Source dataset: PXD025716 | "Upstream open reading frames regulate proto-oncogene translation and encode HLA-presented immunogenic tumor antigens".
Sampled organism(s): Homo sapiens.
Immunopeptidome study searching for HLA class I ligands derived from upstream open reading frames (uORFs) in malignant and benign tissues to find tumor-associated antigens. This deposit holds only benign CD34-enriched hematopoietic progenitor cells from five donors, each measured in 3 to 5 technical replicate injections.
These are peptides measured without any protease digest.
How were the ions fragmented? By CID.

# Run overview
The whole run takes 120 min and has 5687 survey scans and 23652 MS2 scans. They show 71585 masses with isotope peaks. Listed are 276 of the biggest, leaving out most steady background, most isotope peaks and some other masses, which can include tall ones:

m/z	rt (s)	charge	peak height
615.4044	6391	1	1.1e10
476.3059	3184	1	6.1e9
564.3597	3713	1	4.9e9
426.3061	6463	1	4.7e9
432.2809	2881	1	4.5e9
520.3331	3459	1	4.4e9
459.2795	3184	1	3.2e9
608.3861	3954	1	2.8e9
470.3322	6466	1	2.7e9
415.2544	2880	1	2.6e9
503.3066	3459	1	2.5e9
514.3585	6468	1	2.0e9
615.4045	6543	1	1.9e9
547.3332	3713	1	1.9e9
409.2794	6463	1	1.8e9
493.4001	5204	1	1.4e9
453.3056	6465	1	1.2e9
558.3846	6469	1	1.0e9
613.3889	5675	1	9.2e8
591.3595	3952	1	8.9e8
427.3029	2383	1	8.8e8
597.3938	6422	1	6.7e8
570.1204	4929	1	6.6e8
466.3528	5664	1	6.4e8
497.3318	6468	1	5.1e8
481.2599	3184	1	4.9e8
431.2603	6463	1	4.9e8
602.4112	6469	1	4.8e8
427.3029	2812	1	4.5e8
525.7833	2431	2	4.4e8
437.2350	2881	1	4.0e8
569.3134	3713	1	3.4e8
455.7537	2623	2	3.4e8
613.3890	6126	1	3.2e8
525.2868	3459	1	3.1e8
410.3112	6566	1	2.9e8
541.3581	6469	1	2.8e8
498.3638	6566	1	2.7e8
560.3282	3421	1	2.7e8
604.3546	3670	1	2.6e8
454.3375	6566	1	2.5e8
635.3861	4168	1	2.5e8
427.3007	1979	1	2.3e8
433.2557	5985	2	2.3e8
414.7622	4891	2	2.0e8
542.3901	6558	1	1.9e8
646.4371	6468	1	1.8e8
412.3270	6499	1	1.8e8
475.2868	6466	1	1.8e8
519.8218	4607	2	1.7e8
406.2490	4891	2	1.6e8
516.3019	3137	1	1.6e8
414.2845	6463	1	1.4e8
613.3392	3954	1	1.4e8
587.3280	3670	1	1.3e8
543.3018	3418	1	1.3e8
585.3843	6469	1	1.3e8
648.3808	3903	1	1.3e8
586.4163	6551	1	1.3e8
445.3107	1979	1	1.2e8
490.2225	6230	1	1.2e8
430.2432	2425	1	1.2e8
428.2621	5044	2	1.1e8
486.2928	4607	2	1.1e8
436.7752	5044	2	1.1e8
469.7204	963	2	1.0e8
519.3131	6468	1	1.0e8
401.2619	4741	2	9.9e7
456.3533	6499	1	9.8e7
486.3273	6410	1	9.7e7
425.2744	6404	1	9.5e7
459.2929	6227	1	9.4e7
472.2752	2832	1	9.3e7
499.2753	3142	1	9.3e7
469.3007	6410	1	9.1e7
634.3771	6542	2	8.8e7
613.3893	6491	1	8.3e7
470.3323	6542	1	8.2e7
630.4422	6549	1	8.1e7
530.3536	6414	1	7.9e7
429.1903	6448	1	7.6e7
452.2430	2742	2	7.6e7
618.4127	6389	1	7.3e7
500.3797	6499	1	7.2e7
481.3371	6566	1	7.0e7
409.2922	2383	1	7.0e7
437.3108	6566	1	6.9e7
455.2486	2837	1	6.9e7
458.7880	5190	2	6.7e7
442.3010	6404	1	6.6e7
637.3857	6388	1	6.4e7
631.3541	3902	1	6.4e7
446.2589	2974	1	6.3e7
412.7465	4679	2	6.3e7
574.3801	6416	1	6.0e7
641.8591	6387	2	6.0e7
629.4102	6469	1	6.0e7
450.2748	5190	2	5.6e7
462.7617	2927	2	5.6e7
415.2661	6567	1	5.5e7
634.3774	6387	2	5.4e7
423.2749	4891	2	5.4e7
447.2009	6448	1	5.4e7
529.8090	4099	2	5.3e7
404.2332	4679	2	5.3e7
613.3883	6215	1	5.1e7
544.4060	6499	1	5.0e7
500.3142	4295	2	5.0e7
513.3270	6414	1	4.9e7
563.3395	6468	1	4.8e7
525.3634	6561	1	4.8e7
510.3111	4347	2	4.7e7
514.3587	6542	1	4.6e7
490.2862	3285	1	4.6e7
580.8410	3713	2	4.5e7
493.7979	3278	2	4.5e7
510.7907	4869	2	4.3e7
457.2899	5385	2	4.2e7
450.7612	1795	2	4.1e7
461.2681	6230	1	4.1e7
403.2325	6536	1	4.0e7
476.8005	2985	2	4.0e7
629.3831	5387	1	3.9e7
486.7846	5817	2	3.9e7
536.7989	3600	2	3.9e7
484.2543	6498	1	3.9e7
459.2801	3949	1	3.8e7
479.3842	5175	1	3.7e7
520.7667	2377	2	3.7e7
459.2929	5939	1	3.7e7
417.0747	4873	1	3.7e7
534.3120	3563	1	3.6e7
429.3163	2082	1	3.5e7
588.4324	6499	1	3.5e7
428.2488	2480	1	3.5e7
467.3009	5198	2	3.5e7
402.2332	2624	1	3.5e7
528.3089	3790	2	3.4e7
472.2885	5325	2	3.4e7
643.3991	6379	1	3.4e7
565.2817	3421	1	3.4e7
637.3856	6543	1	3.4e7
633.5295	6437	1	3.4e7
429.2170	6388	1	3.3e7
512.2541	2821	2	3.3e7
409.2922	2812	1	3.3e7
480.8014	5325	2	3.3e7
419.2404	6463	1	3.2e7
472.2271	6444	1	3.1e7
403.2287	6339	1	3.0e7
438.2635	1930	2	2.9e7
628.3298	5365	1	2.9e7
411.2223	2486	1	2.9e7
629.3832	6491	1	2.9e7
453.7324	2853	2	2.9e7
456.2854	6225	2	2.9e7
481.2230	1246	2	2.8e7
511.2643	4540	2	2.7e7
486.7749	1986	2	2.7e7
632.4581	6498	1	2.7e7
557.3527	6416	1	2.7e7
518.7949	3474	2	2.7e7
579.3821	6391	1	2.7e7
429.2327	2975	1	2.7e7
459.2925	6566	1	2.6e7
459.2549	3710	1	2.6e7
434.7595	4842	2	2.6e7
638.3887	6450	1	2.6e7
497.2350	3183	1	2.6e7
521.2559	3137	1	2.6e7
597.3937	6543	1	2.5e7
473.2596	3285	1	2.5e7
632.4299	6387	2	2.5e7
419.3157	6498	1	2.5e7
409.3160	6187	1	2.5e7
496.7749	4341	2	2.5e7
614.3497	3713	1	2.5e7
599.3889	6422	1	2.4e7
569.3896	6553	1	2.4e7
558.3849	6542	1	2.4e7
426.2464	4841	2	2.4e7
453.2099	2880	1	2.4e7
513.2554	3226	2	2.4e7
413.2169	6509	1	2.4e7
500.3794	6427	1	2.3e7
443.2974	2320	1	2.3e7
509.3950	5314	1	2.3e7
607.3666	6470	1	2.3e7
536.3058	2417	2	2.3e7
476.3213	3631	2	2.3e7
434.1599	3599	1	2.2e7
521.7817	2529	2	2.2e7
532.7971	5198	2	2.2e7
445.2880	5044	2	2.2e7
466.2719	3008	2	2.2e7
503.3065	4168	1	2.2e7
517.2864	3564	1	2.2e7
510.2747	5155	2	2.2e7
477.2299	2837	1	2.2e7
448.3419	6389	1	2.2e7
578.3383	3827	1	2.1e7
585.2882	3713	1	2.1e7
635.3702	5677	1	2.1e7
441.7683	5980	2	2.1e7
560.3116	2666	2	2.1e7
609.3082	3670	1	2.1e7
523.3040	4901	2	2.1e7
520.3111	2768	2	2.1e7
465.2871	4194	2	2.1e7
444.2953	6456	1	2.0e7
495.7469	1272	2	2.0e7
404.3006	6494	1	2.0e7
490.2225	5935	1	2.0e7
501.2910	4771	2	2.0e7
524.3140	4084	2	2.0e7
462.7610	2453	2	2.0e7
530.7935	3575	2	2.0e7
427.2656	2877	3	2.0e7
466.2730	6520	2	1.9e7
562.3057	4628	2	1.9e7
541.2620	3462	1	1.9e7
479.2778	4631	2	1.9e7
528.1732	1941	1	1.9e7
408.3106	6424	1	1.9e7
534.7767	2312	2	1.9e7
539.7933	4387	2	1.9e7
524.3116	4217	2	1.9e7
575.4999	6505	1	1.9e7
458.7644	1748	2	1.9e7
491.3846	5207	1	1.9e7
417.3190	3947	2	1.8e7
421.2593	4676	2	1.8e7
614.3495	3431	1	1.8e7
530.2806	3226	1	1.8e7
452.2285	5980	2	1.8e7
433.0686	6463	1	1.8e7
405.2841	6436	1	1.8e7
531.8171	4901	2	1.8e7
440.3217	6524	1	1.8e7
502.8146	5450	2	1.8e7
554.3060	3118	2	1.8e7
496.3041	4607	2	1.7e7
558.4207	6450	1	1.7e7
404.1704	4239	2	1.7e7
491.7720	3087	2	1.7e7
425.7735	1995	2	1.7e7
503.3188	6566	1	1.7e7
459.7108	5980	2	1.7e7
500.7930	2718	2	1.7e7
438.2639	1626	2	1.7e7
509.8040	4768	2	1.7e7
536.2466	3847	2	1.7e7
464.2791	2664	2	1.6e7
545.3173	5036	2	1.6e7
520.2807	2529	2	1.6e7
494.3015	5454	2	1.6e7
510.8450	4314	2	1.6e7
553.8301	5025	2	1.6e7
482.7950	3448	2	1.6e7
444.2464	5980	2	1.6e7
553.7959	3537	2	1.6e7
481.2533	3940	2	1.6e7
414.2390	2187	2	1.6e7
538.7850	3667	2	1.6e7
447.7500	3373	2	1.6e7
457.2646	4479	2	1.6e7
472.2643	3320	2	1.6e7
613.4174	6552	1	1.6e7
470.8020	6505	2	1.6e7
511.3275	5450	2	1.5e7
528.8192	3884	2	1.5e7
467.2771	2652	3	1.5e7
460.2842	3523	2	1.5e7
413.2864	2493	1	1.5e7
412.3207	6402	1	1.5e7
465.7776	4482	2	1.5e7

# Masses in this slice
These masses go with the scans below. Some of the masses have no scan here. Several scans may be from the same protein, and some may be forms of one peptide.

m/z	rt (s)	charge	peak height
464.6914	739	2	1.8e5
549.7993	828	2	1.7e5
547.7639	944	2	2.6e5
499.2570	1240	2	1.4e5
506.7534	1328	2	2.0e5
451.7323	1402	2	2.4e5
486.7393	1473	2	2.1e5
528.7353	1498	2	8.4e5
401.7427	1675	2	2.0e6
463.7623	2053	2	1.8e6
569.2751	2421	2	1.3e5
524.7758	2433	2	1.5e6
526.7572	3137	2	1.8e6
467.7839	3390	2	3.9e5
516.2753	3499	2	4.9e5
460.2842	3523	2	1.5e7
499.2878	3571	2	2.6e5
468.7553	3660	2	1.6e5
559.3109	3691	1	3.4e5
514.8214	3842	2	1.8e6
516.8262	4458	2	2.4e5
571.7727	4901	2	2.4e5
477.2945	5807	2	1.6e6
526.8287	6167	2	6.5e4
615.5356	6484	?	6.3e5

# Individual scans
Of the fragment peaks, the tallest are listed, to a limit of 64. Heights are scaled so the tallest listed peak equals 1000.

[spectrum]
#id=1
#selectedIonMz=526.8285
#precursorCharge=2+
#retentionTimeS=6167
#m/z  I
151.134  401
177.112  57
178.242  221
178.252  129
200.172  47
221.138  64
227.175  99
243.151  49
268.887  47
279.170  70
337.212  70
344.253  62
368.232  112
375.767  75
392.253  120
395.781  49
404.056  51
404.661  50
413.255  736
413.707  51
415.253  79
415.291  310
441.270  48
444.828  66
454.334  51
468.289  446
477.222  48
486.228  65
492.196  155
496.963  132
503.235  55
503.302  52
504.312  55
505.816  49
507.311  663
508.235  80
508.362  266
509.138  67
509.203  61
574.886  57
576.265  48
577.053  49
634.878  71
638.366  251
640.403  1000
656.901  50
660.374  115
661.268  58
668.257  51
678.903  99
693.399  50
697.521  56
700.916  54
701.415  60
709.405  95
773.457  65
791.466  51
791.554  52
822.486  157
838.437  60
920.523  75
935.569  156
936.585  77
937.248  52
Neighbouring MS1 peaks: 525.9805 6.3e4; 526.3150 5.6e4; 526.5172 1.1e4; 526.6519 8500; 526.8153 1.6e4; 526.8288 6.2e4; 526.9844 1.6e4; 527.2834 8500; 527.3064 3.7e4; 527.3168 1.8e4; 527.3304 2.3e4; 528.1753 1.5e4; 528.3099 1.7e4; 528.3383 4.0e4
Fragment annotation:
344.253	y3
415.291	y4
640.403	y7
227.175	b2
413.255	b3
638.366	b6
709.405	b7
822.486	b8
935.569	b9
Top candidate: LLWPGAALLV
Estimated probability: 0.99

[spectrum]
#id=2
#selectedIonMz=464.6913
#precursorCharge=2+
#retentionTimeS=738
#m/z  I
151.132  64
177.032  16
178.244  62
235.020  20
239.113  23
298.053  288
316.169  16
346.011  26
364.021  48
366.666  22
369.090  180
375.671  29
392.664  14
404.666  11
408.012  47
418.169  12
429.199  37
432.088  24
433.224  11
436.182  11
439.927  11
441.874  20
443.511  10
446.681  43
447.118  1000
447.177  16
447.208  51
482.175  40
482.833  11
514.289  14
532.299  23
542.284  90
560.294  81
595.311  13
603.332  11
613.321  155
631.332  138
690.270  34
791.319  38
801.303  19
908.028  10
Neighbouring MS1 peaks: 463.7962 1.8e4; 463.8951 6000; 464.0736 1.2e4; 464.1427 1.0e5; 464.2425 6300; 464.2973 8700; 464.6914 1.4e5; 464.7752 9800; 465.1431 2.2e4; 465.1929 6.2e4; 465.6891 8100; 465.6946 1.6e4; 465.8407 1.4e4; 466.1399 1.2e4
Fragment annotation: no ion series assigned
Top candidate: no confident match

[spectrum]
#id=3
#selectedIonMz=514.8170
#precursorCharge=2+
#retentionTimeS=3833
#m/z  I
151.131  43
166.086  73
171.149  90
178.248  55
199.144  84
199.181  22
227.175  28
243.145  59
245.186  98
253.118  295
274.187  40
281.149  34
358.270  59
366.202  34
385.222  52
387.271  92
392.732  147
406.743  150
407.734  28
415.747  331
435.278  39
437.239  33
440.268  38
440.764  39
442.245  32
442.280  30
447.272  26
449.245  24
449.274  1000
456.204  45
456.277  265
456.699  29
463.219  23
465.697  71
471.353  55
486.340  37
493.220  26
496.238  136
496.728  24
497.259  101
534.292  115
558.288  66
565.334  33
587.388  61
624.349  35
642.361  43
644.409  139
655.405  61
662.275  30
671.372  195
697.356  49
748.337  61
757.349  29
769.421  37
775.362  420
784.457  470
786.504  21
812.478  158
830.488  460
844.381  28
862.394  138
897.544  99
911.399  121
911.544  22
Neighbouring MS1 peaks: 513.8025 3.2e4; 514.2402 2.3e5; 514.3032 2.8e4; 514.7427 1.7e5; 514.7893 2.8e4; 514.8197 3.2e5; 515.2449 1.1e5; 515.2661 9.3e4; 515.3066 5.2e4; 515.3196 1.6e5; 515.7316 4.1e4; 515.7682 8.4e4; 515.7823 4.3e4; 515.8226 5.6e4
Fragment annotation:
274.187	y2
387.271	y3
486.340	y4
587.388	y5
644.409	y6
830.488	y7
415.747	y7++
199.144	b2
385.222	b3
442.245	b4
642.361	b6
911.544	b8
456.277	b8++
812.478	y7-H2O
406.743	y7-H2O++
624.349	b6-H2O
447.272	b8-H2O++
171.149	a2
Top candidate: VVWGTVIRV
Estimated probability: 0.99

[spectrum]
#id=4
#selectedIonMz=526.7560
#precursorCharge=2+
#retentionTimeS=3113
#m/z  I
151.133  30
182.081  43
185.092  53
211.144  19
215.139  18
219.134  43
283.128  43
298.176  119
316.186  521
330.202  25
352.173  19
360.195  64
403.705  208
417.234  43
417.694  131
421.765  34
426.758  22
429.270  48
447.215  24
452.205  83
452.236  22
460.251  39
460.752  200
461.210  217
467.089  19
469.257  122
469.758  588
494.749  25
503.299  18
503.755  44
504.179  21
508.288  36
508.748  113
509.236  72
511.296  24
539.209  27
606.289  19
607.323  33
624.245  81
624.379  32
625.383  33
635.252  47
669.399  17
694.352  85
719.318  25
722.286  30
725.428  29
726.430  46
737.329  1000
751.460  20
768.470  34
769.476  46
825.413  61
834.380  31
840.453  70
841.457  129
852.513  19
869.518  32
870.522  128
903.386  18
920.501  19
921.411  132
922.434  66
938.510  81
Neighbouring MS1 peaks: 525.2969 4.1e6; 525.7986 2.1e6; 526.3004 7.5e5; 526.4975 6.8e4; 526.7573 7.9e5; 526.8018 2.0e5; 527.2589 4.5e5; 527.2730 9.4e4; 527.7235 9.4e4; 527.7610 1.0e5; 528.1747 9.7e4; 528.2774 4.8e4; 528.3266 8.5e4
Fragment annotation:
219.134	y2
316.186	y3
429.270	y4
624.245	b5
737.329	b6
834.380	b7
417.694	b7++
921.411	b8
461.210	b8++
298.176	y3-H2O
403.705	y7-H2O++
452.236	y8-H2O++
719.318	b6-H2O
452.205	b8-H2O++
185.092	internal PS
211.144	internal LP
509.236	internal HEEL
606.289	internal PHEEL
Top candidate: MPHEELPSL
Estimated probability: 0.98

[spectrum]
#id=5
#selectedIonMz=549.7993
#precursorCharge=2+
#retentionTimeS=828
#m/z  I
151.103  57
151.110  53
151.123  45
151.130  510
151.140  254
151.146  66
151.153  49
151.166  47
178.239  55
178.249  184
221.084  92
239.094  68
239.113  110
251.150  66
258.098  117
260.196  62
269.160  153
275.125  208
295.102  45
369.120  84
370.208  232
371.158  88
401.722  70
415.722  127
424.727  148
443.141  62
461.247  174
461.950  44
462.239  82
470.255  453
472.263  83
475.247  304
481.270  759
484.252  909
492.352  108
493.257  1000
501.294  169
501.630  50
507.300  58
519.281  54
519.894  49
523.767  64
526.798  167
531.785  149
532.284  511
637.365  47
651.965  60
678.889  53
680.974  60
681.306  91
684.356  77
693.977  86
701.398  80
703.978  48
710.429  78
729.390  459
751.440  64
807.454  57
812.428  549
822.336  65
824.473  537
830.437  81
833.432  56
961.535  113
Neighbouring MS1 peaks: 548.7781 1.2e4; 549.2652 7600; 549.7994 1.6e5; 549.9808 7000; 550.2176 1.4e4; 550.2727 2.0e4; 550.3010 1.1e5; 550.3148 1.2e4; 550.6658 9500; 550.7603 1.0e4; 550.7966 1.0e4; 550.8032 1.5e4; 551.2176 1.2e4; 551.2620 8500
Fragment annotation:
269.160	y2
370.208	y3
710.429	y6
824.473	y7
961.535	y8
481.270	y8++
275.125	b2
729.390	b6
830.437	b7
415.722	b7++
484.252	b8++
251.150	y2-H2O
807.454	y7-NH3
472.263	y8-H2O++
371.158	b3-H2O
812.428	b7-H2O
475.247	b8-H2O++
701.398	a6
239.113	internal TH
Top candidate: HHNRAITHL
Estimated probability: 0.99

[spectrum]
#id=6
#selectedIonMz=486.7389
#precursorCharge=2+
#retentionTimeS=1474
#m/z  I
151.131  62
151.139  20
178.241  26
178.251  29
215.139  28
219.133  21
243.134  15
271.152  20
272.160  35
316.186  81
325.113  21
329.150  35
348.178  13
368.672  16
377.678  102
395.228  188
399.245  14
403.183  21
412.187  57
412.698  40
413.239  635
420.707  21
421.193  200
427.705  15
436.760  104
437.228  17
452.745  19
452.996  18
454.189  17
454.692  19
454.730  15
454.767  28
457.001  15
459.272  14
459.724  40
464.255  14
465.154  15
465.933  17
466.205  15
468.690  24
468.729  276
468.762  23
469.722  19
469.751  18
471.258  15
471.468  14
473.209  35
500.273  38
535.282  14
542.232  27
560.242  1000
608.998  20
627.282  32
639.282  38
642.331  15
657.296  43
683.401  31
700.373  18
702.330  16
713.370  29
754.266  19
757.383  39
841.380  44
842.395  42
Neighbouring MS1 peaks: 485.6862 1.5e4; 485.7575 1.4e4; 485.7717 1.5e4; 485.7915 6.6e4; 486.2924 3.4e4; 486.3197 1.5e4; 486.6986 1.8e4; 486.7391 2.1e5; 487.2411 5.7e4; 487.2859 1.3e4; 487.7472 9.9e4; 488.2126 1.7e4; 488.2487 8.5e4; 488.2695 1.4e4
Fragment annotation:
219.133	y2
316.186	y3
413.239	y4
500.273	y5
702.330	y7
271.152	b2
473.209	b4
560.242	b5
657.296	b6
329.150	b6++
377.678	b7++
841.380	b8
421.193	b8++
395.228	y4-H2O
542.232	b5-H2O
639.282	b6-H2O
368.672	b7-H2O++
412.187	b8-H2O++
Top candidate: NRDSSPPSL
Estimated probability: 0.99

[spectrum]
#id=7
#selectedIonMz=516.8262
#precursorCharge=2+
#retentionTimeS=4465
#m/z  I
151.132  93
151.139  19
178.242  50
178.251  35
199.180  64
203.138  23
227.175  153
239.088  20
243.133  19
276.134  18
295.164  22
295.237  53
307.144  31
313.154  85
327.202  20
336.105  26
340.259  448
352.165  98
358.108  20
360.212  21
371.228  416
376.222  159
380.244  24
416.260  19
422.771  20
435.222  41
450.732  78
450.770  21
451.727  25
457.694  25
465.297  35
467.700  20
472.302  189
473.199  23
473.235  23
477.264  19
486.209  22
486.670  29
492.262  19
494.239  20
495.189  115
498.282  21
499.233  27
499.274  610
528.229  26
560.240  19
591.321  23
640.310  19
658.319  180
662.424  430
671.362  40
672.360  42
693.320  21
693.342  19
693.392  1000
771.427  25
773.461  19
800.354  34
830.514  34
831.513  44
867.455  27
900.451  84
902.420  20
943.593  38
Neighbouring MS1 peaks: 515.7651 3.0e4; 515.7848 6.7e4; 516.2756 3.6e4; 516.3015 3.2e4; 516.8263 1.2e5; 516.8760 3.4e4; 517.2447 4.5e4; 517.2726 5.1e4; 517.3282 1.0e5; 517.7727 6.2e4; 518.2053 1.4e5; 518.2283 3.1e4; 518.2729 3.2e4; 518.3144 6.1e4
Fragment annotation:
203.138	y2
371.228	y4
693.392	y7
227.175	b2
340.259	b3
662.424	b6
830.514	b8
943.593	b9
199.180	a2
Top candidate: LLLPPQPALA
Estimated probability: 0.99

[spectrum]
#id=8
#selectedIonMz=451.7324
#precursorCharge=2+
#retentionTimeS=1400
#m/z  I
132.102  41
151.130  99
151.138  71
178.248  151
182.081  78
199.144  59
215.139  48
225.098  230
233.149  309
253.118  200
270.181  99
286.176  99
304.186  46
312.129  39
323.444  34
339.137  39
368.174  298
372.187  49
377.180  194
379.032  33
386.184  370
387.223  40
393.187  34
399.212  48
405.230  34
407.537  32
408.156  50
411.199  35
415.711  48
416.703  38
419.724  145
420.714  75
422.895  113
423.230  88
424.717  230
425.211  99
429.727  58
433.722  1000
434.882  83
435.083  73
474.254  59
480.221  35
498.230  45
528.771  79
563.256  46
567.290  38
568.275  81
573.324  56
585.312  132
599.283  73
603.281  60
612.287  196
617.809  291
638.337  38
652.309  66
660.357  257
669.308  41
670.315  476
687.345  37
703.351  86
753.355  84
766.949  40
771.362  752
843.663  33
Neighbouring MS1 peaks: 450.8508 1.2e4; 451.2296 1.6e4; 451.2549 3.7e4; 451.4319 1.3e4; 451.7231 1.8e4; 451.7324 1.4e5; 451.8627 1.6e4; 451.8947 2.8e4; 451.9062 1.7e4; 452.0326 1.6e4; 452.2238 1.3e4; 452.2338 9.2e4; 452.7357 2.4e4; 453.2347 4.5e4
Fragment annotation:
132.102	y1
233.149	y2
304.186	y3
405.230	y4
225.098	b2
312.129	b3
411.199	b4
498.230	b5
599.283	b6
670.315	b7
771.362	b8
386.184	b8++
215.139	y2-H2O
286.176	y3-H2O
387.223	y4-H2O
474.254	y5-H2O
573.324	y6-H2O
660.357	y7-H2O
399.212	y8-H2O++
393.187	b4-H2O
480.221	b5-H2O
652.309	b7-H2O
753.355	b8-H2O
377.180	b8-H2O++
Top candidate: SHSVSTATL
Estimated probability: 0.99

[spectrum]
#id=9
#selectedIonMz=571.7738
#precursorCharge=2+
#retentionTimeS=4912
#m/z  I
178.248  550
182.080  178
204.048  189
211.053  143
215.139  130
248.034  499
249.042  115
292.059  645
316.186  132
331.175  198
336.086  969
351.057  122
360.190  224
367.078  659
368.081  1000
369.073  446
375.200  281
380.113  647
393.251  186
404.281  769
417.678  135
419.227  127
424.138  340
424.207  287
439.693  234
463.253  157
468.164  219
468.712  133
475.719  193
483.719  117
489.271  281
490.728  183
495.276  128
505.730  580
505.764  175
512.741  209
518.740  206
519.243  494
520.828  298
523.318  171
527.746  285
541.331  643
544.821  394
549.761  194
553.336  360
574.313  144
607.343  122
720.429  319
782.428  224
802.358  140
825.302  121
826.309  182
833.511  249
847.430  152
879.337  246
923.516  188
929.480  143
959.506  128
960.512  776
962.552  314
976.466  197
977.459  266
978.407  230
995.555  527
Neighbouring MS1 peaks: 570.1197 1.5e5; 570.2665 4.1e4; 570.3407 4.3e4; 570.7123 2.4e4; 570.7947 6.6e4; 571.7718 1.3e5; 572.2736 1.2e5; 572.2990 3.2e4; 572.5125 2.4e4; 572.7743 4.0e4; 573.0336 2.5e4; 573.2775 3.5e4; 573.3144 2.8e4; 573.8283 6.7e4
Fragment annotation: no ion series assigned
Top candidate: no confident match

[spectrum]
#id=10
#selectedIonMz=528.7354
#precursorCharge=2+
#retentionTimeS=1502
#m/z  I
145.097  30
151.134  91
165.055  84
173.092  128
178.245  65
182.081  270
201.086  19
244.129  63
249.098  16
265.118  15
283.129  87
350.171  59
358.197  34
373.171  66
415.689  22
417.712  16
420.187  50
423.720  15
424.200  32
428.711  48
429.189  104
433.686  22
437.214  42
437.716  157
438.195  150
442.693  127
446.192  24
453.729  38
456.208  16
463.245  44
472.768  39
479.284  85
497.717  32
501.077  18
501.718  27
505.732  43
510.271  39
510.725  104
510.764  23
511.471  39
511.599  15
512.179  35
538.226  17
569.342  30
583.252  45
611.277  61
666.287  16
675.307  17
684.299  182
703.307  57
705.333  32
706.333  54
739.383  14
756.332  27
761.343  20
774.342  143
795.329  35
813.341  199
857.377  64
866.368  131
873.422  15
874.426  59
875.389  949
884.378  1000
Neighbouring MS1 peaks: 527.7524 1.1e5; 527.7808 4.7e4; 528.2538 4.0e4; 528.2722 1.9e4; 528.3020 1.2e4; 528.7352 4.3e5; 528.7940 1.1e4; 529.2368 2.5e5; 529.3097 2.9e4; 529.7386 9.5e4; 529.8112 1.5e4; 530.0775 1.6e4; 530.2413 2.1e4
Fragment annotation:
182.081	y1
283.129	y2
446.192	y3
583.252	y4
684.299	y5
813.341	y6
884.378	y7
442.693	y7++
173.092	b2
244.129	b3
373.171	b4
611.277	b6
774.342	b7
875.389	b8
438.195	b8++
265.118	y2-H2O
666.287	y5-H2O
795.329	y6-H2O
866.368	y7-H2O
433.686	y7-H2O++
456.208	b5-H2O
756.332	b7-H2O
857.377	b8-H2O
429.189	b8-H2O++
145.097	a2
201.086	internal AE
Top candidate: TAAETHYTY
Estimated probability: 0.99

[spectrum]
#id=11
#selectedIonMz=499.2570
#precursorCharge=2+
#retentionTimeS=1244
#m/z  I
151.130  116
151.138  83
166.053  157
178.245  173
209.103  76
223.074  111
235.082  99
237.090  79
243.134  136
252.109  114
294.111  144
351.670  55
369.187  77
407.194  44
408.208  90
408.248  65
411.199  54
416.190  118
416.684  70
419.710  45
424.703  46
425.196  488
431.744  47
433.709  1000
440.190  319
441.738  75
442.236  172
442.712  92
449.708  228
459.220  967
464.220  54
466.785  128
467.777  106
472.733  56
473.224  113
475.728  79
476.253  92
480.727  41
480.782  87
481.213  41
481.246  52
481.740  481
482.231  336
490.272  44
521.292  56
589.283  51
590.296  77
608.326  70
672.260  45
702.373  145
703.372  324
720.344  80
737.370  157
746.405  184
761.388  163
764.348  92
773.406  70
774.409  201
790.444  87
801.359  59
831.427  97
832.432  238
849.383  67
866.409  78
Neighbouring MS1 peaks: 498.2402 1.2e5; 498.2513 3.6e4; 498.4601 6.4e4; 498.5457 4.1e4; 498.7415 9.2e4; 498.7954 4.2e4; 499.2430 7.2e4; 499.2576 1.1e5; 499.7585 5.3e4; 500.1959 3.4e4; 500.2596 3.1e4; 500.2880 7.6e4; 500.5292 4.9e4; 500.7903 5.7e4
Fragment annotation:
590.296	y5
746.405	y6
442.236	y7++
252.109	b2
408.208	b3
521.292	b4
608.326	b5
737.370	b6
369.187	b6++
866.409	b7
433.709	b7++
243.134	y2-H2O
235.082	b2-NH3
720.344	b6-NH3
849.383	b7-NH3
424.703	b7-H2O++
425.196	b7-NH3++
Top candidate: NHRLSEEL
Estimated probability: 0.99
Apparently also in the isolation window: HHSNLIAGM[Oxidation] [z=2] - y1 166.053, y2 223.074, y3 294.111, y4 407.194, b5 589.283, b7 773.406

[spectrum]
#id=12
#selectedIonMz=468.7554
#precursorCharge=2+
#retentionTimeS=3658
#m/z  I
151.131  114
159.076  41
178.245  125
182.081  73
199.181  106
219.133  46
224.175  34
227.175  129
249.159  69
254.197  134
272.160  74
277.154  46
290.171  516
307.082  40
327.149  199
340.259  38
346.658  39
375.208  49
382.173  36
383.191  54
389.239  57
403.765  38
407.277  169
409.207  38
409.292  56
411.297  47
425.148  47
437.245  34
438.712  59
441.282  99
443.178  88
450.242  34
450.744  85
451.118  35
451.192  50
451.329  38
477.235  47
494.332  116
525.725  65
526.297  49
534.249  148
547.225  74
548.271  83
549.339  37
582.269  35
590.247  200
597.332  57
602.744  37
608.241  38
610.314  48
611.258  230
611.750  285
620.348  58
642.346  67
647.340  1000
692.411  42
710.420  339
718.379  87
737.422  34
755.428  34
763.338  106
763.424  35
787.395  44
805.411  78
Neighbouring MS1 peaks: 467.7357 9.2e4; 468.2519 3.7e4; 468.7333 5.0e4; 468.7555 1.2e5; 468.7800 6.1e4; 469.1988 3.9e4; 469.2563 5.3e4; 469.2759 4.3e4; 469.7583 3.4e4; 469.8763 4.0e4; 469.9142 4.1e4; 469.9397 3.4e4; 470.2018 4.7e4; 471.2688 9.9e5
Fragment annotation:
219.133	y2
290.171	y3
389.239	y4
277.154	b2
477.235	b4
548.271	b5
647.340	b6
718.379	b7
805.411	b8
272.160	y3-H2O
642.346	y7-H2O
755.428	y8-H2O
787.395	b8-H2O
249.159	a2
Top candidate: YIAEAVASI
Estimated probability: 0.98

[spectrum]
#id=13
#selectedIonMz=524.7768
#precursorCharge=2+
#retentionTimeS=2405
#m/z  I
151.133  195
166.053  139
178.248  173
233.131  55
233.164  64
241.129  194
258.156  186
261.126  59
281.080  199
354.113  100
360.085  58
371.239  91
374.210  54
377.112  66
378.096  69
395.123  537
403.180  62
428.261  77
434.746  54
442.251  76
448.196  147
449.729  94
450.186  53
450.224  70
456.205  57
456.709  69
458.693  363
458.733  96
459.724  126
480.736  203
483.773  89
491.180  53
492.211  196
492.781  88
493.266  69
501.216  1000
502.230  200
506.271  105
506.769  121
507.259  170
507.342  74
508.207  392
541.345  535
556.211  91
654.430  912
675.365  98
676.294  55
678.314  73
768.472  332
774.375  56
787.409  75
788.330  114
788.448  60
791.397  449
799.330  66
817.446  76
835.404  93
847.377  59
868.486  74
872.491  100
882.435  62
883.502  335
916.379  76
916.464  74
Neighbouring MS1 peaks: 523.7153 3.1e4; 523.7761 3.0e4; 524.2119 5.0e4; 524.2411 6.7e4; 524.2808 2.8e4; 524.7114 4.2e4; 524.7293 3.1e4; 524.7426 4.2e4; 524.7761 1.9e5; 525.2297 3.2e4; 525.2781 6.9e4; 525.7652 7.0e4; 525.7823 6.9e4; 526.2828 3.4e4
Fragment annotation:
166.053	y1
281.080	y2
395.123	y3
508.207	y4
678.314	y6
791.397	y7
258.156	b2
371.239	b3
428.261	b4
541.345	b5
654.430	b6
768.472	b7
883.502	b8
442.251	b8++
377.112	y3-H2O
378.096	y3-NH3
491.180	y4-NH3
774.375	y7-NH3
241.129	b2-NH3
492.781	parent-CH4SO++
Top candidate: TRIGLINDM[Oxidation]
Estimated probability: 0.99

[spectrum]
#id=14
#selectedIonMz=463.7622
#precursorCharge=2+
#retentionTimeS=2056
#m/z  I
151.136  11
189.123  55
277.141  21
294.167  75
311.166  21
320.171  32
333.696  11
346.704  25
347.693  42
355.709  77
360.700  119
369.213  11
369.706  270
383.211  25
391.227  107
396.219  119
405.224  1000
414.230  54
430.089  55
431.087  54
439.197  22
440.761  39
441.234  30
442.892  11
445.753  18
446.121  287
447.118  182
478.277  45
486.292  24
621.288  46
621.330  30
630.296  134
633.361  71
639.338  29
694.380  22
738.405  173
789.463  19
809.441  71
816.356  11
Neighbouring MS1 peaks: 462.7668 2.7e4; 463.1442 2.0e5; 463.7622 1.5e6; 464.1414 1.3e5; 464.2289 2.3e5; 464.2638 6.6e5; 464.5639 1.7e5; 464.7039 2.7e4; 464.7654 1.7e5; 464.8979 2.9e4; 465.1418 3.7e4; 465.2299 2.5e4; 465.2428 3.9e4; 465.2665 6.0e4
Fragment annotation:
189.123	y2
486.292	y5
633.361	y6
789.463	y7
294.167	b2
441.234	b3
639.338	b5
320.171	b5++
738.405	b6
369.706	b6++
809.441	b7
405.224	b7++
277.141	b2-NH3
621.330	b5-H2O
311.166	b5-H2O++
360.700	b6-H2O++
396.219	b7-H2O++
369.213	internal PTVA
Top candidate: HRFPTVAV
Estimated probability: 0.99

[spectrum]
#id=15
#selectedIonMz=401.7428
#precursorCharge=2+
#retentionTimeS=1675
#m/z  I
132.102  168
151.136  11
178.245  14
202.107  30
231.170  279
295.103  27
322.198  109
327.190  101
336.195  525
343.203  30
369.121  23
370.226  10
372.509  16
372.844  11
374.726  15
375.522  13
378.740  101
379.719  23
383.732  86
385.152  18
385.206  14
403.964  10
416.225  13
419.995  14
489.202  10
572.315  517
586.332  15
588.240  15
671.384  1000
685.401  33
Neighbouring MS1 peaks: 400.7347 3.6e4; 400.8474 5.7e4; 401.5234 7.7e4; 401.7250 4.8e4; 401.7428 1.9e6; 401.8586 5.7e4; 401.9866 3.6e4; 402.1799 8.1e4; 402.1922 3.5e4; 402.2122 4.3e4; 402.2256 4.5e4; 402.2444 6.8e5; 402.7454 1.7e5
Fragment annotation:
132.102	y1
231.170	y2
416.225	b4
572.315	b6
671.384	b7
336.195	b7++
327.190	b7-H2O++
Top candidate: GRTTGVVL
Estimated probability: 0.90

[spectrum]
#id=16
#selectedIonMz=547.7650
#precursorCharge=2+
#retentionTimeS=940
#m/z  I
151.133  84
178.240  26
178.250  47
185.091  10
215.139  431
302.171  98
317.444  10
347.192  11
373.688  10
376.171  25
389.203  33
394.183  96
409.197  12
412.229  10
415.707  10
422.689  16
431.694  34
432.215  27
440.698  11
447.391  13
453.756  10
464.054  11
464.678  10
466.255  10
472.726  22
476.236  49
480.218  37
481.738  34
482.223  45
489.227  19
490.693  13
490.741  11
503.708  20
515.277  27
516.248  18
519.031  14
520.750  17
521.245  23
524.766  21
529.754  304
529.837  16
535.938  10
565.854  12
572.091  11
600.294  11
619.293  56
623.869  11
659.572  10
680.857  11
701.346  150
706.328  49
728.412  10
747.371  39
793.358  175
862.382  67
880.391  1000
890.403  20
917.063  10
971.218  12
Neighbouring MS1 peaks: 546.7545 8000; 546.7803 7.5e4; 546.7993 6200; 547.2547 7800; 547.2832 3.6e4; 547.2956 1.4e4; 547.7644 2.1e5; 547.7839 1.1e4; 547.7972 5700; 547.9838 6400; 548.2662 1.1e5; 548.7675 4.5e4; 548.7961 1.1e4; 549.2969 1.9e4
Fragment annotation:
215.139	y2
302.171	y3
389.203	y4
476.236	y5
701.346	y7
394.183	b3
619.293	b5
706.328	b6
793.358	b7
880.391	b8
440.698	b8++
489.227	b9++
376.171	b3-H2O
862.382	b8-H2O
431.694	b8-H2O++
480.218	b9-H2O++
185.091	internal SP
Top candidate: HQQPQSSSPV
Estimated probability: 0.99

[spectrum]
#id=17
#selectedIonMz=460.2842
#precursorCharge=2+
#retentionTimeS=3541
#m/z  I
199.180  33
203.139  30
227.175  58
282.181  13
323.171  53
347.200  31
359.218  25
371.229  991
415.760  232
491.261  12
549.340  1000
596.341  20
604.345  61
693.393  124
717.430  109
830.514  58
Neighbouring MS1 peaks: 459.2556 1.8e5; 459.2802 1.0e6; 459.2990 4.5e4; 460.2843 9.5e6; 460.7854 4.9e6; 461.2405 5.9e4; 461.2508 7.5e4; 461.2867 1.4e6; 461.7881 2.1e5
Against scan 7, this peptide measures about 113.08 Da lighter. Recurring here: scan 7's b2, y2, y4 and y7. Shifted by that mass: that scan's b6 to 549.340 (b5 here), b8 to 717.430 (b7 here), b9 to 830.514 (b8 here).
Fragment annotation:
203.139	y2
371.229	y4
596.341	y6
693.393	y7
227.175	b2
549.340	b5
717.430	b7
830.514	b8
199.180	a2
282.181	internal PAL
323.171	internal PPQ
491.261	internal PPQPA
604.345	internal PPQPAL
Top candidate: LLPPQPALA
Estimated probability: 0.99

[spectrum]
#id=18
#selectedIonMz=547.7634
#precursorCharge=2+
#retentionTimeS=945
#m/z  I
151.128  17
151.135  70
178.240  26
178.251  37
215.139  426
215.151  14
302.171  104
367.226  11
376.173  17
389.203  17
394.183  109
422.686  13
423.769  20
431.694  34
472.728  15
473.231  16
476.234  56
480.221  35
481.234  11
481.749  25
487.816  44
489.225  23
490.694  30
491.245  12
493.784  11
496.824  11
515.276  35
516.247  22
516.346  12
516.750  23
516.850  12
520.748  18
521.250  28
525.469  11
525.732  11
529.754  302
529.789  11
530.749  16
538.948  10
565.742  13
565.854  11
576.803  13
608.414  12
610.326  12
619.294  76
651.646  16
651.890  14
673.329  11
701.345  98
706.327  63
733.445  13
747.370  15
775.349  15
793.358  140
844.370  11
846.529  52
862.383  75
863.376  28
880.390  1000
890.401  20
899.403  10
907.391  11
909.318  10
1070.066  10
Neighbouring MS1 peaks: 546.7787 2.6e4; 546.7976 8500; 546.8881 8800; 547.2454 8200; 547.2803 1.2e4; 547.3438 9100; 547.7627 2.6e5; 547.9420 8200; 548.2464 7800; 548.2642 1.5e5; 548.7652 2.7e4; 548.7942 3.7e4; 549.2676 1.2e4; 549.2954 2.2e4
Same precursor as scan 16 and at about the same time. Shared peaks include scan 16's b7, b8, b9++, y2, y3, y4, y5 and y7.
Fragment annotation:
215.139	y2
302.171	y3
389.203	y4
476.234	y5
701.345	y7
394.183	b3
619.294	b5
706.327	b6
793.358	b7
880.390	b8
489.225	b9++
376.173	b3-H2O
775.349	b7-H2O
862.383	b8-H2O
431.694	b8-H2O++
480.221	b9-H2O++
Top candidate: HQQPQSSSPV
Estimated probability: 0.99

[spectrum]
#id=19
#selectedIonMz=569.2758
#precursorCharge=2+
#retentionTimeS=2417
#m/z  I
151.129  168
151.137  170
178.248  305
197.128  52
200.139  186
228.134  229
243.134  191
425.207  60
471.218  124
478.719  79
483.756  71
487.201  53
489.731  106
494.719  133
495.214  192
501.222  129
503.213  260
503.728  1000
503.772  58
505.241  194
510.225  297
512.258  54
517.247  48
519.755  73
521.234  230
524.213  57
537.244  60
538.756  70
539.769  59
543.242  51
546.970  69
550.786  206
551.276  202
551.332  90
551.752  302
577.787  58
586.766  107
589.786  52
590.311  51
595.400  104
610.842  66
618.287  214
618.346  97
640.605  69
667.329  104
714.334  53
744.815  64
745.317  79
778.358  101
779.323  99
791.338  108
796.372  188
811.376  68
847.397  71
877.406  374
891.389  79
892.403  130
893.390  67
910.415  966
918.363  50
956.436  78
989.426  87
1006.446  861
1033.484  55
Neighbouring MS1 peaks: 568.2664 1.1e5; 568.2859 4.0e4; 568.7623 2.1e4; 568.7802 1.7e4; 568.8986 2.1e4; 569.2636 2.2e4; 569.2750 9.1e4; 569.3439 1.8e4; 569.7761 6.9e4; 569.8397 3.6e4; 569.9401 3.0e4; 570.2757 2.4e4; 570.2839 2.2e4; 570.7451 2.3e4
Fragment annotation:
667.329	y5
796.372	y6
910.415	y7
512.258	y8++
228.134	b2
471.218	b4
877.406	b7
1006.446	b8
503.728	b8++
243.134	y2-H2O
778.358	y6-H2O
892.403	y7-H2O
893.390	y7-NH3
989.426	b8-NH3
494.719	b8-H2O++
495.214	b8-NH3++
200.139	a2
Top candidate: NLNEKDYEL
Estimated probability: 0.99

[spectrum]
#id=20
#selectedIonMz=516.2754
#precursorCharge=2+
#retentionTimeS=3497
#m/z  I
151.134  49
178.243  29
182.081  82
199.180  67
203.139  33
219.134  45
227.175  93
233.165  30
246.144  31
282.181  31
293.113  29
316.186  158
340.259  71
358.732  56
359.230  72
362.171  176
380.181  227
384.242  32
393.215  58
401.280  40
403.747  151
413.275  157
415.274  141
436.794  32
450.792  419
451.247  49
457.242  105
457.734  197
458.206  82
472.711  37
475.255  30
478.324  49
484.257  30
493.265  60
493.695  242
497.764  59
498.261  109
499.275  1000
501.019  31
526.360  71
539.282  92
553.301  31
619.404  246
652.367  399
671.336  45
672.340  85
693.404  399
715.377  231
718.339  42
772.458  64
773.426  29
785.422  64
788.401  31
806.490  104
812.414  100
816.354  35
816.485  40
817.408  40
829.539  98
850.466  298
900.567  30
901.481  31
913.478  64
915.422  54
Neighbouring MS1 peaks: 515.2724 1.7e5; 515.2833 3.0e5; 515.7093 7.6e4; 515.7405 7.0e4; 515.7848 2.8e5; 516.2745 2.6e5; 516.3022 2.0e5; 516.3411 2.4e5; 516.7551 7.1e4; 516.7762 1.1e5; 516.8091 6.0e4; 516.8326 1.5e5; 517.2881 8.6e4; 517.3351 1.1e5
Fragment annotation:
182.081	y1
380.181	y3
493.265	y4
539.282	b6
652.367	b7
850.466	b9
362.171	y3-H2O
475.255	y4-H2O
718.339	y7-H2O
817.408	y8-H2O
553.301	internal PVGGEL
Top candidate: VPVGGELPTY
Estimated probability: 0.90

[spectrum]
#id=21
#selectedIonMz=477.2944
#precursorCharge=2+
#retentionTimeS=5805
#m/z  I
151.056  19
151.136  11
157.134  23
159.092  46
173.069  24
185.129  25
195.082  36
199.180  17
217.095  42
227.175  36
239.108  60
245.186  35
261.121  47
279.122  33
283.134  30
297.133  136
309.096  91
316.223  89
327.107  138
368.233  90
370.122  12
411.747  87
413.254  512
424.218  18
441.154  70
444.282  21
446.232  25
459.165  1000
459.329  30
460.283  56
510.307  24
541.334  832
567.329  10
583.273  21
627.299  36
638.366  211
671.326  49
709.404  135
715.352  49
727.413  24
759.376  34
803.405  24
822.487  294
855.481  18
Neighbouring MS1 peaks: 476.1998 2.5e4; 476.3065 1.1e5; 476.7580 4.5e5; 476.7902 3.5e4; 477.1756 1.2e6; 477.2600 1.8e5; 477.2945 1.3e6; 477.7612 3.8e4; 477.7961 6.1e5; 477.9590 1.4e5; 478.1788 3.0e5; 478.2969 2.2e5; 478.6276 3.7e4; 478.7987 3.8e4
Against scan 1, this peptide measures about 99.07 Da lighter. The peaks in common include that scan's b2, b3, b6, b7 and b8. Shifted by that mass: that scan's y3 to 245.186 (y2 here), y4 to 316.223 (y3 here), y7 to 541.334 (y6 here).
Fragment annotation:
245.186	y2
316.223	y3
444.282	y5
541.334	y6
727.413	y7
227.175	b2
413.254	b3
510.307	b4
567.329	b5
638.366	b6
709.404	b7
822.487	b8
199.180	a2
157.134	internal AL-CO
185.129	internal AL
159.092	immonium W
Top candidate: LLWPGAALL
Estimated probability: 0.99

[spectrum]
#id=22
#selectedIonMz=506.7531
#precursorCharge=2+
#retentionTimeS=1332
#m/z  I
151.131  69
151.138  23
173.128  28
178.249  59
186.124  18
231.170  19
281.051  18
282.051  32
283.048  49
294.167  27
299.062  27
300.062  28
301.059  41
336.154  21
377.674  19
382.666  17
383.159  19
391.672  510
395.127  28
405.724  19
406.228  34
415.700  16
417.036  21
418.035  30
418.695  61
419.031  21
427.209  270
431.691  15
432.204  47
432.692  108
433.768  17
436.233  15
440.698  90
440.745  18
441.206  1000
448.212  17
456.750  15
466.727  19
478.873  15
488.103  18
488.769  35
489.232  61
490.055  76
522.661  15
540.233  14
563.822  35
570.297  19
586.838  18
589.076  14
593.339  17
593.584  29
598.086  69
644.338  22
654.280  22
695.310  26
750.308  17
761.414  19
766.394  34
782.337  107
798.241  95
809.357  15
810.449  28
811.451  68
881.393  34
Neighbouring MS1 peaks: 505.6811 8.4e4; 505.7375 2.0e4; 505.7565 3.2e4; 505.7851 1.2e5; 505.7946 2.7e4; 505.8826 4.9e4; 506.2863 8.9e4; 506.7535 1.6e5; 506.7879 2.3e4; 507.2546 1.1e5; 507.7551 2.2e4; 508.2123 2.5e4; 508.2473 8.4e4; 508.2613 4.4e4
Fragment annotation:
231.170	y2
294.167	b2
540.233	b4
654.280	b5
782.337	b6
391.672	b6++
441.206	b7++
382.666	b6-H2O++
383.159	b6-NH3++
432.204	b7-H2O++
432.692	b7-NH3++
Top candidate: HRDMNQVL
Estimated probability: 0.99

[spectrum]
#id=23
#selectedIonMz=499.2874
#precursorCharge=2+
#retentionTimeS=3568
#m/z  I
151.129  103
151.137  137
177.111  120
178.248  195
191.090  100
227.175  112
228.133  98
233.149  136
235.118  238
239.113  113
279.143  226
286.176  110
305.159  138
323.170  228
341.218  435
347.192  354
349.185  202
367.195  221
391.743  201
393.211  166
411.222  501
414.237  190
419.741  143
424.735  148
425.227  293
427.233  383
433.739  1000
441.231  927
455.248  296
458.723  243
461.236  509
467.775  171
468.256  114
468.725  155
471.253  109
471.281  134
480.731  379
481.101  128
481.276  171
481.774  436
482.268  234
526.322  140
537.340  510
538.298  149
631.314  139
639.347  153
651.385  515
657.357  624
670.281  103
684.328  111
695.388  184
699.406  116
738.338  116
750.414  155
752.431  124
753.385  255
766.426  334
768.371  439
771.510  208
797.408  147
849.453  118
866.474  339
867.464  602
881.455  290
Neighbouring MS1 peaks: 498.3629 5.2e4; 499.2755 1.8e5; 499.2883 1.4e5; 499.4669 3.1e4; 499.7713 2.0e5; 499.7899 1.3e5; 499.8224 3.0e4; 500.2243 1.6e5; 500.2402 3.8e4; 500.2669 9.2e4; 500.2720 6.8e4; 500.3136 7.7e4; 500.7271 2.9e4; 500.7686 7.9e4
Fragment annotation:
347.192	y3
461.236	y4
657.357	y6
227.175	b2
341.218	b3
537.340	b5
651.385	b6
752.431	b7
866.474	b8
228.133	y2-H2O
639.347	y6-H2O
753.385	y7-H2O
867.464	y8-NH3
849.453	b8-NH3
Top candidate: ILNPVNTNL
Estimated probability: 0.99

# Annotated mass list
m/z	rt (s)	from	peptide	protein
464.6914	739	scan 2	unknown	-
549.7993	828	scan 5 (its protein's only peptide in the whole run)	HHNRAITHL	EIF2AK1 (rests on one peptide)
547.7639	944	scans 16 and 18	HQQPQSSSPV	PXN
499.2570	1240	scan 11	NHRLSEEL	USF1
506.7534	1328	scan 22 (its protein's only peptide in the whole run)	HRDMNQVL	WARS1 (rests on one peptide)
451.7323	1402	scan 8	SHSVSTATL	KIF13B
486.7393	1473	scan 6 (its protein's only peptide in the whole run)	NRDSSPPSL	FAM234B (rests on one peptide)
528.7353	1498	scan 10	TAAETHYTY	USF1
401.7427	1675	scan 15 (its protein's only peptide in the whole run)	GRTTGVVL	ACTR1B (or a close relative) (rests on one peptide)
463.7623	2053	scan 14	HRFPTVAV	IMPA2
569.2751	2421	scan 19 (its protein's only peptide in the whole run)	NLNEKDYEL	TF (rests on one peptide)
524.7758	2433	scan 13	TRIGLINDM[Oxidation]	EIF3A
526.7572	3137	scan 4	MPHEELPSL	IQGAP2
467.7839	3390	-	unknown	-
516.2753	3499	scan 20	VPVGGELPTY	TTC17
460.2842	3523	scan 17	LLPPQPALA	ACE
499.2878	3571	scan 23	ILNPVNTNL	KIF13B
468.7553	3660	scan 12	YIAEAVASI	UPF2
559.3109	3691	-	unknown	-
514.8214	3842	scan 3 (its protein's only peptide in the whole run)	VVWGTVIRV	SZT2 (rests on one peptide)
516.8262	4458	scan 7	LLLPPQPALA	ACE
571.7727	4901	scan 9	unknown	-
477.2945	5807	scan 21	LLWPGAALL	LAT2
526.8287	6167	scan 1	LLWPGAALLV	LAT2
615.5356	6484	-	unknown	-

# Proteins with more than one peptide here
- Scans 1 and 21: 2 peptides of Linker for activation of T-cells family member 2 (LAT2, Q9GZY6). These scans cover residues 7-16 of its 243 residues.
- Scans 7 and 17: 2 peptides of Angiotensin-converting enzyme (ACE, P12821). These scans cover residues 20-29 of its 1306 residues.
- Scans 8 and 23: 2 peptides of Kinesin-like protein KIF13B (KIF13B, Q9NQT8). These scans cover residues 36-44 and 1570-1578 of its 1826 residues.
- Scans 10 and 11: 2 peptides of Upstream stimulatory factor 1 (USF1, P22415). These scans cover residues 110-118 and 258-265 of its 310 residues.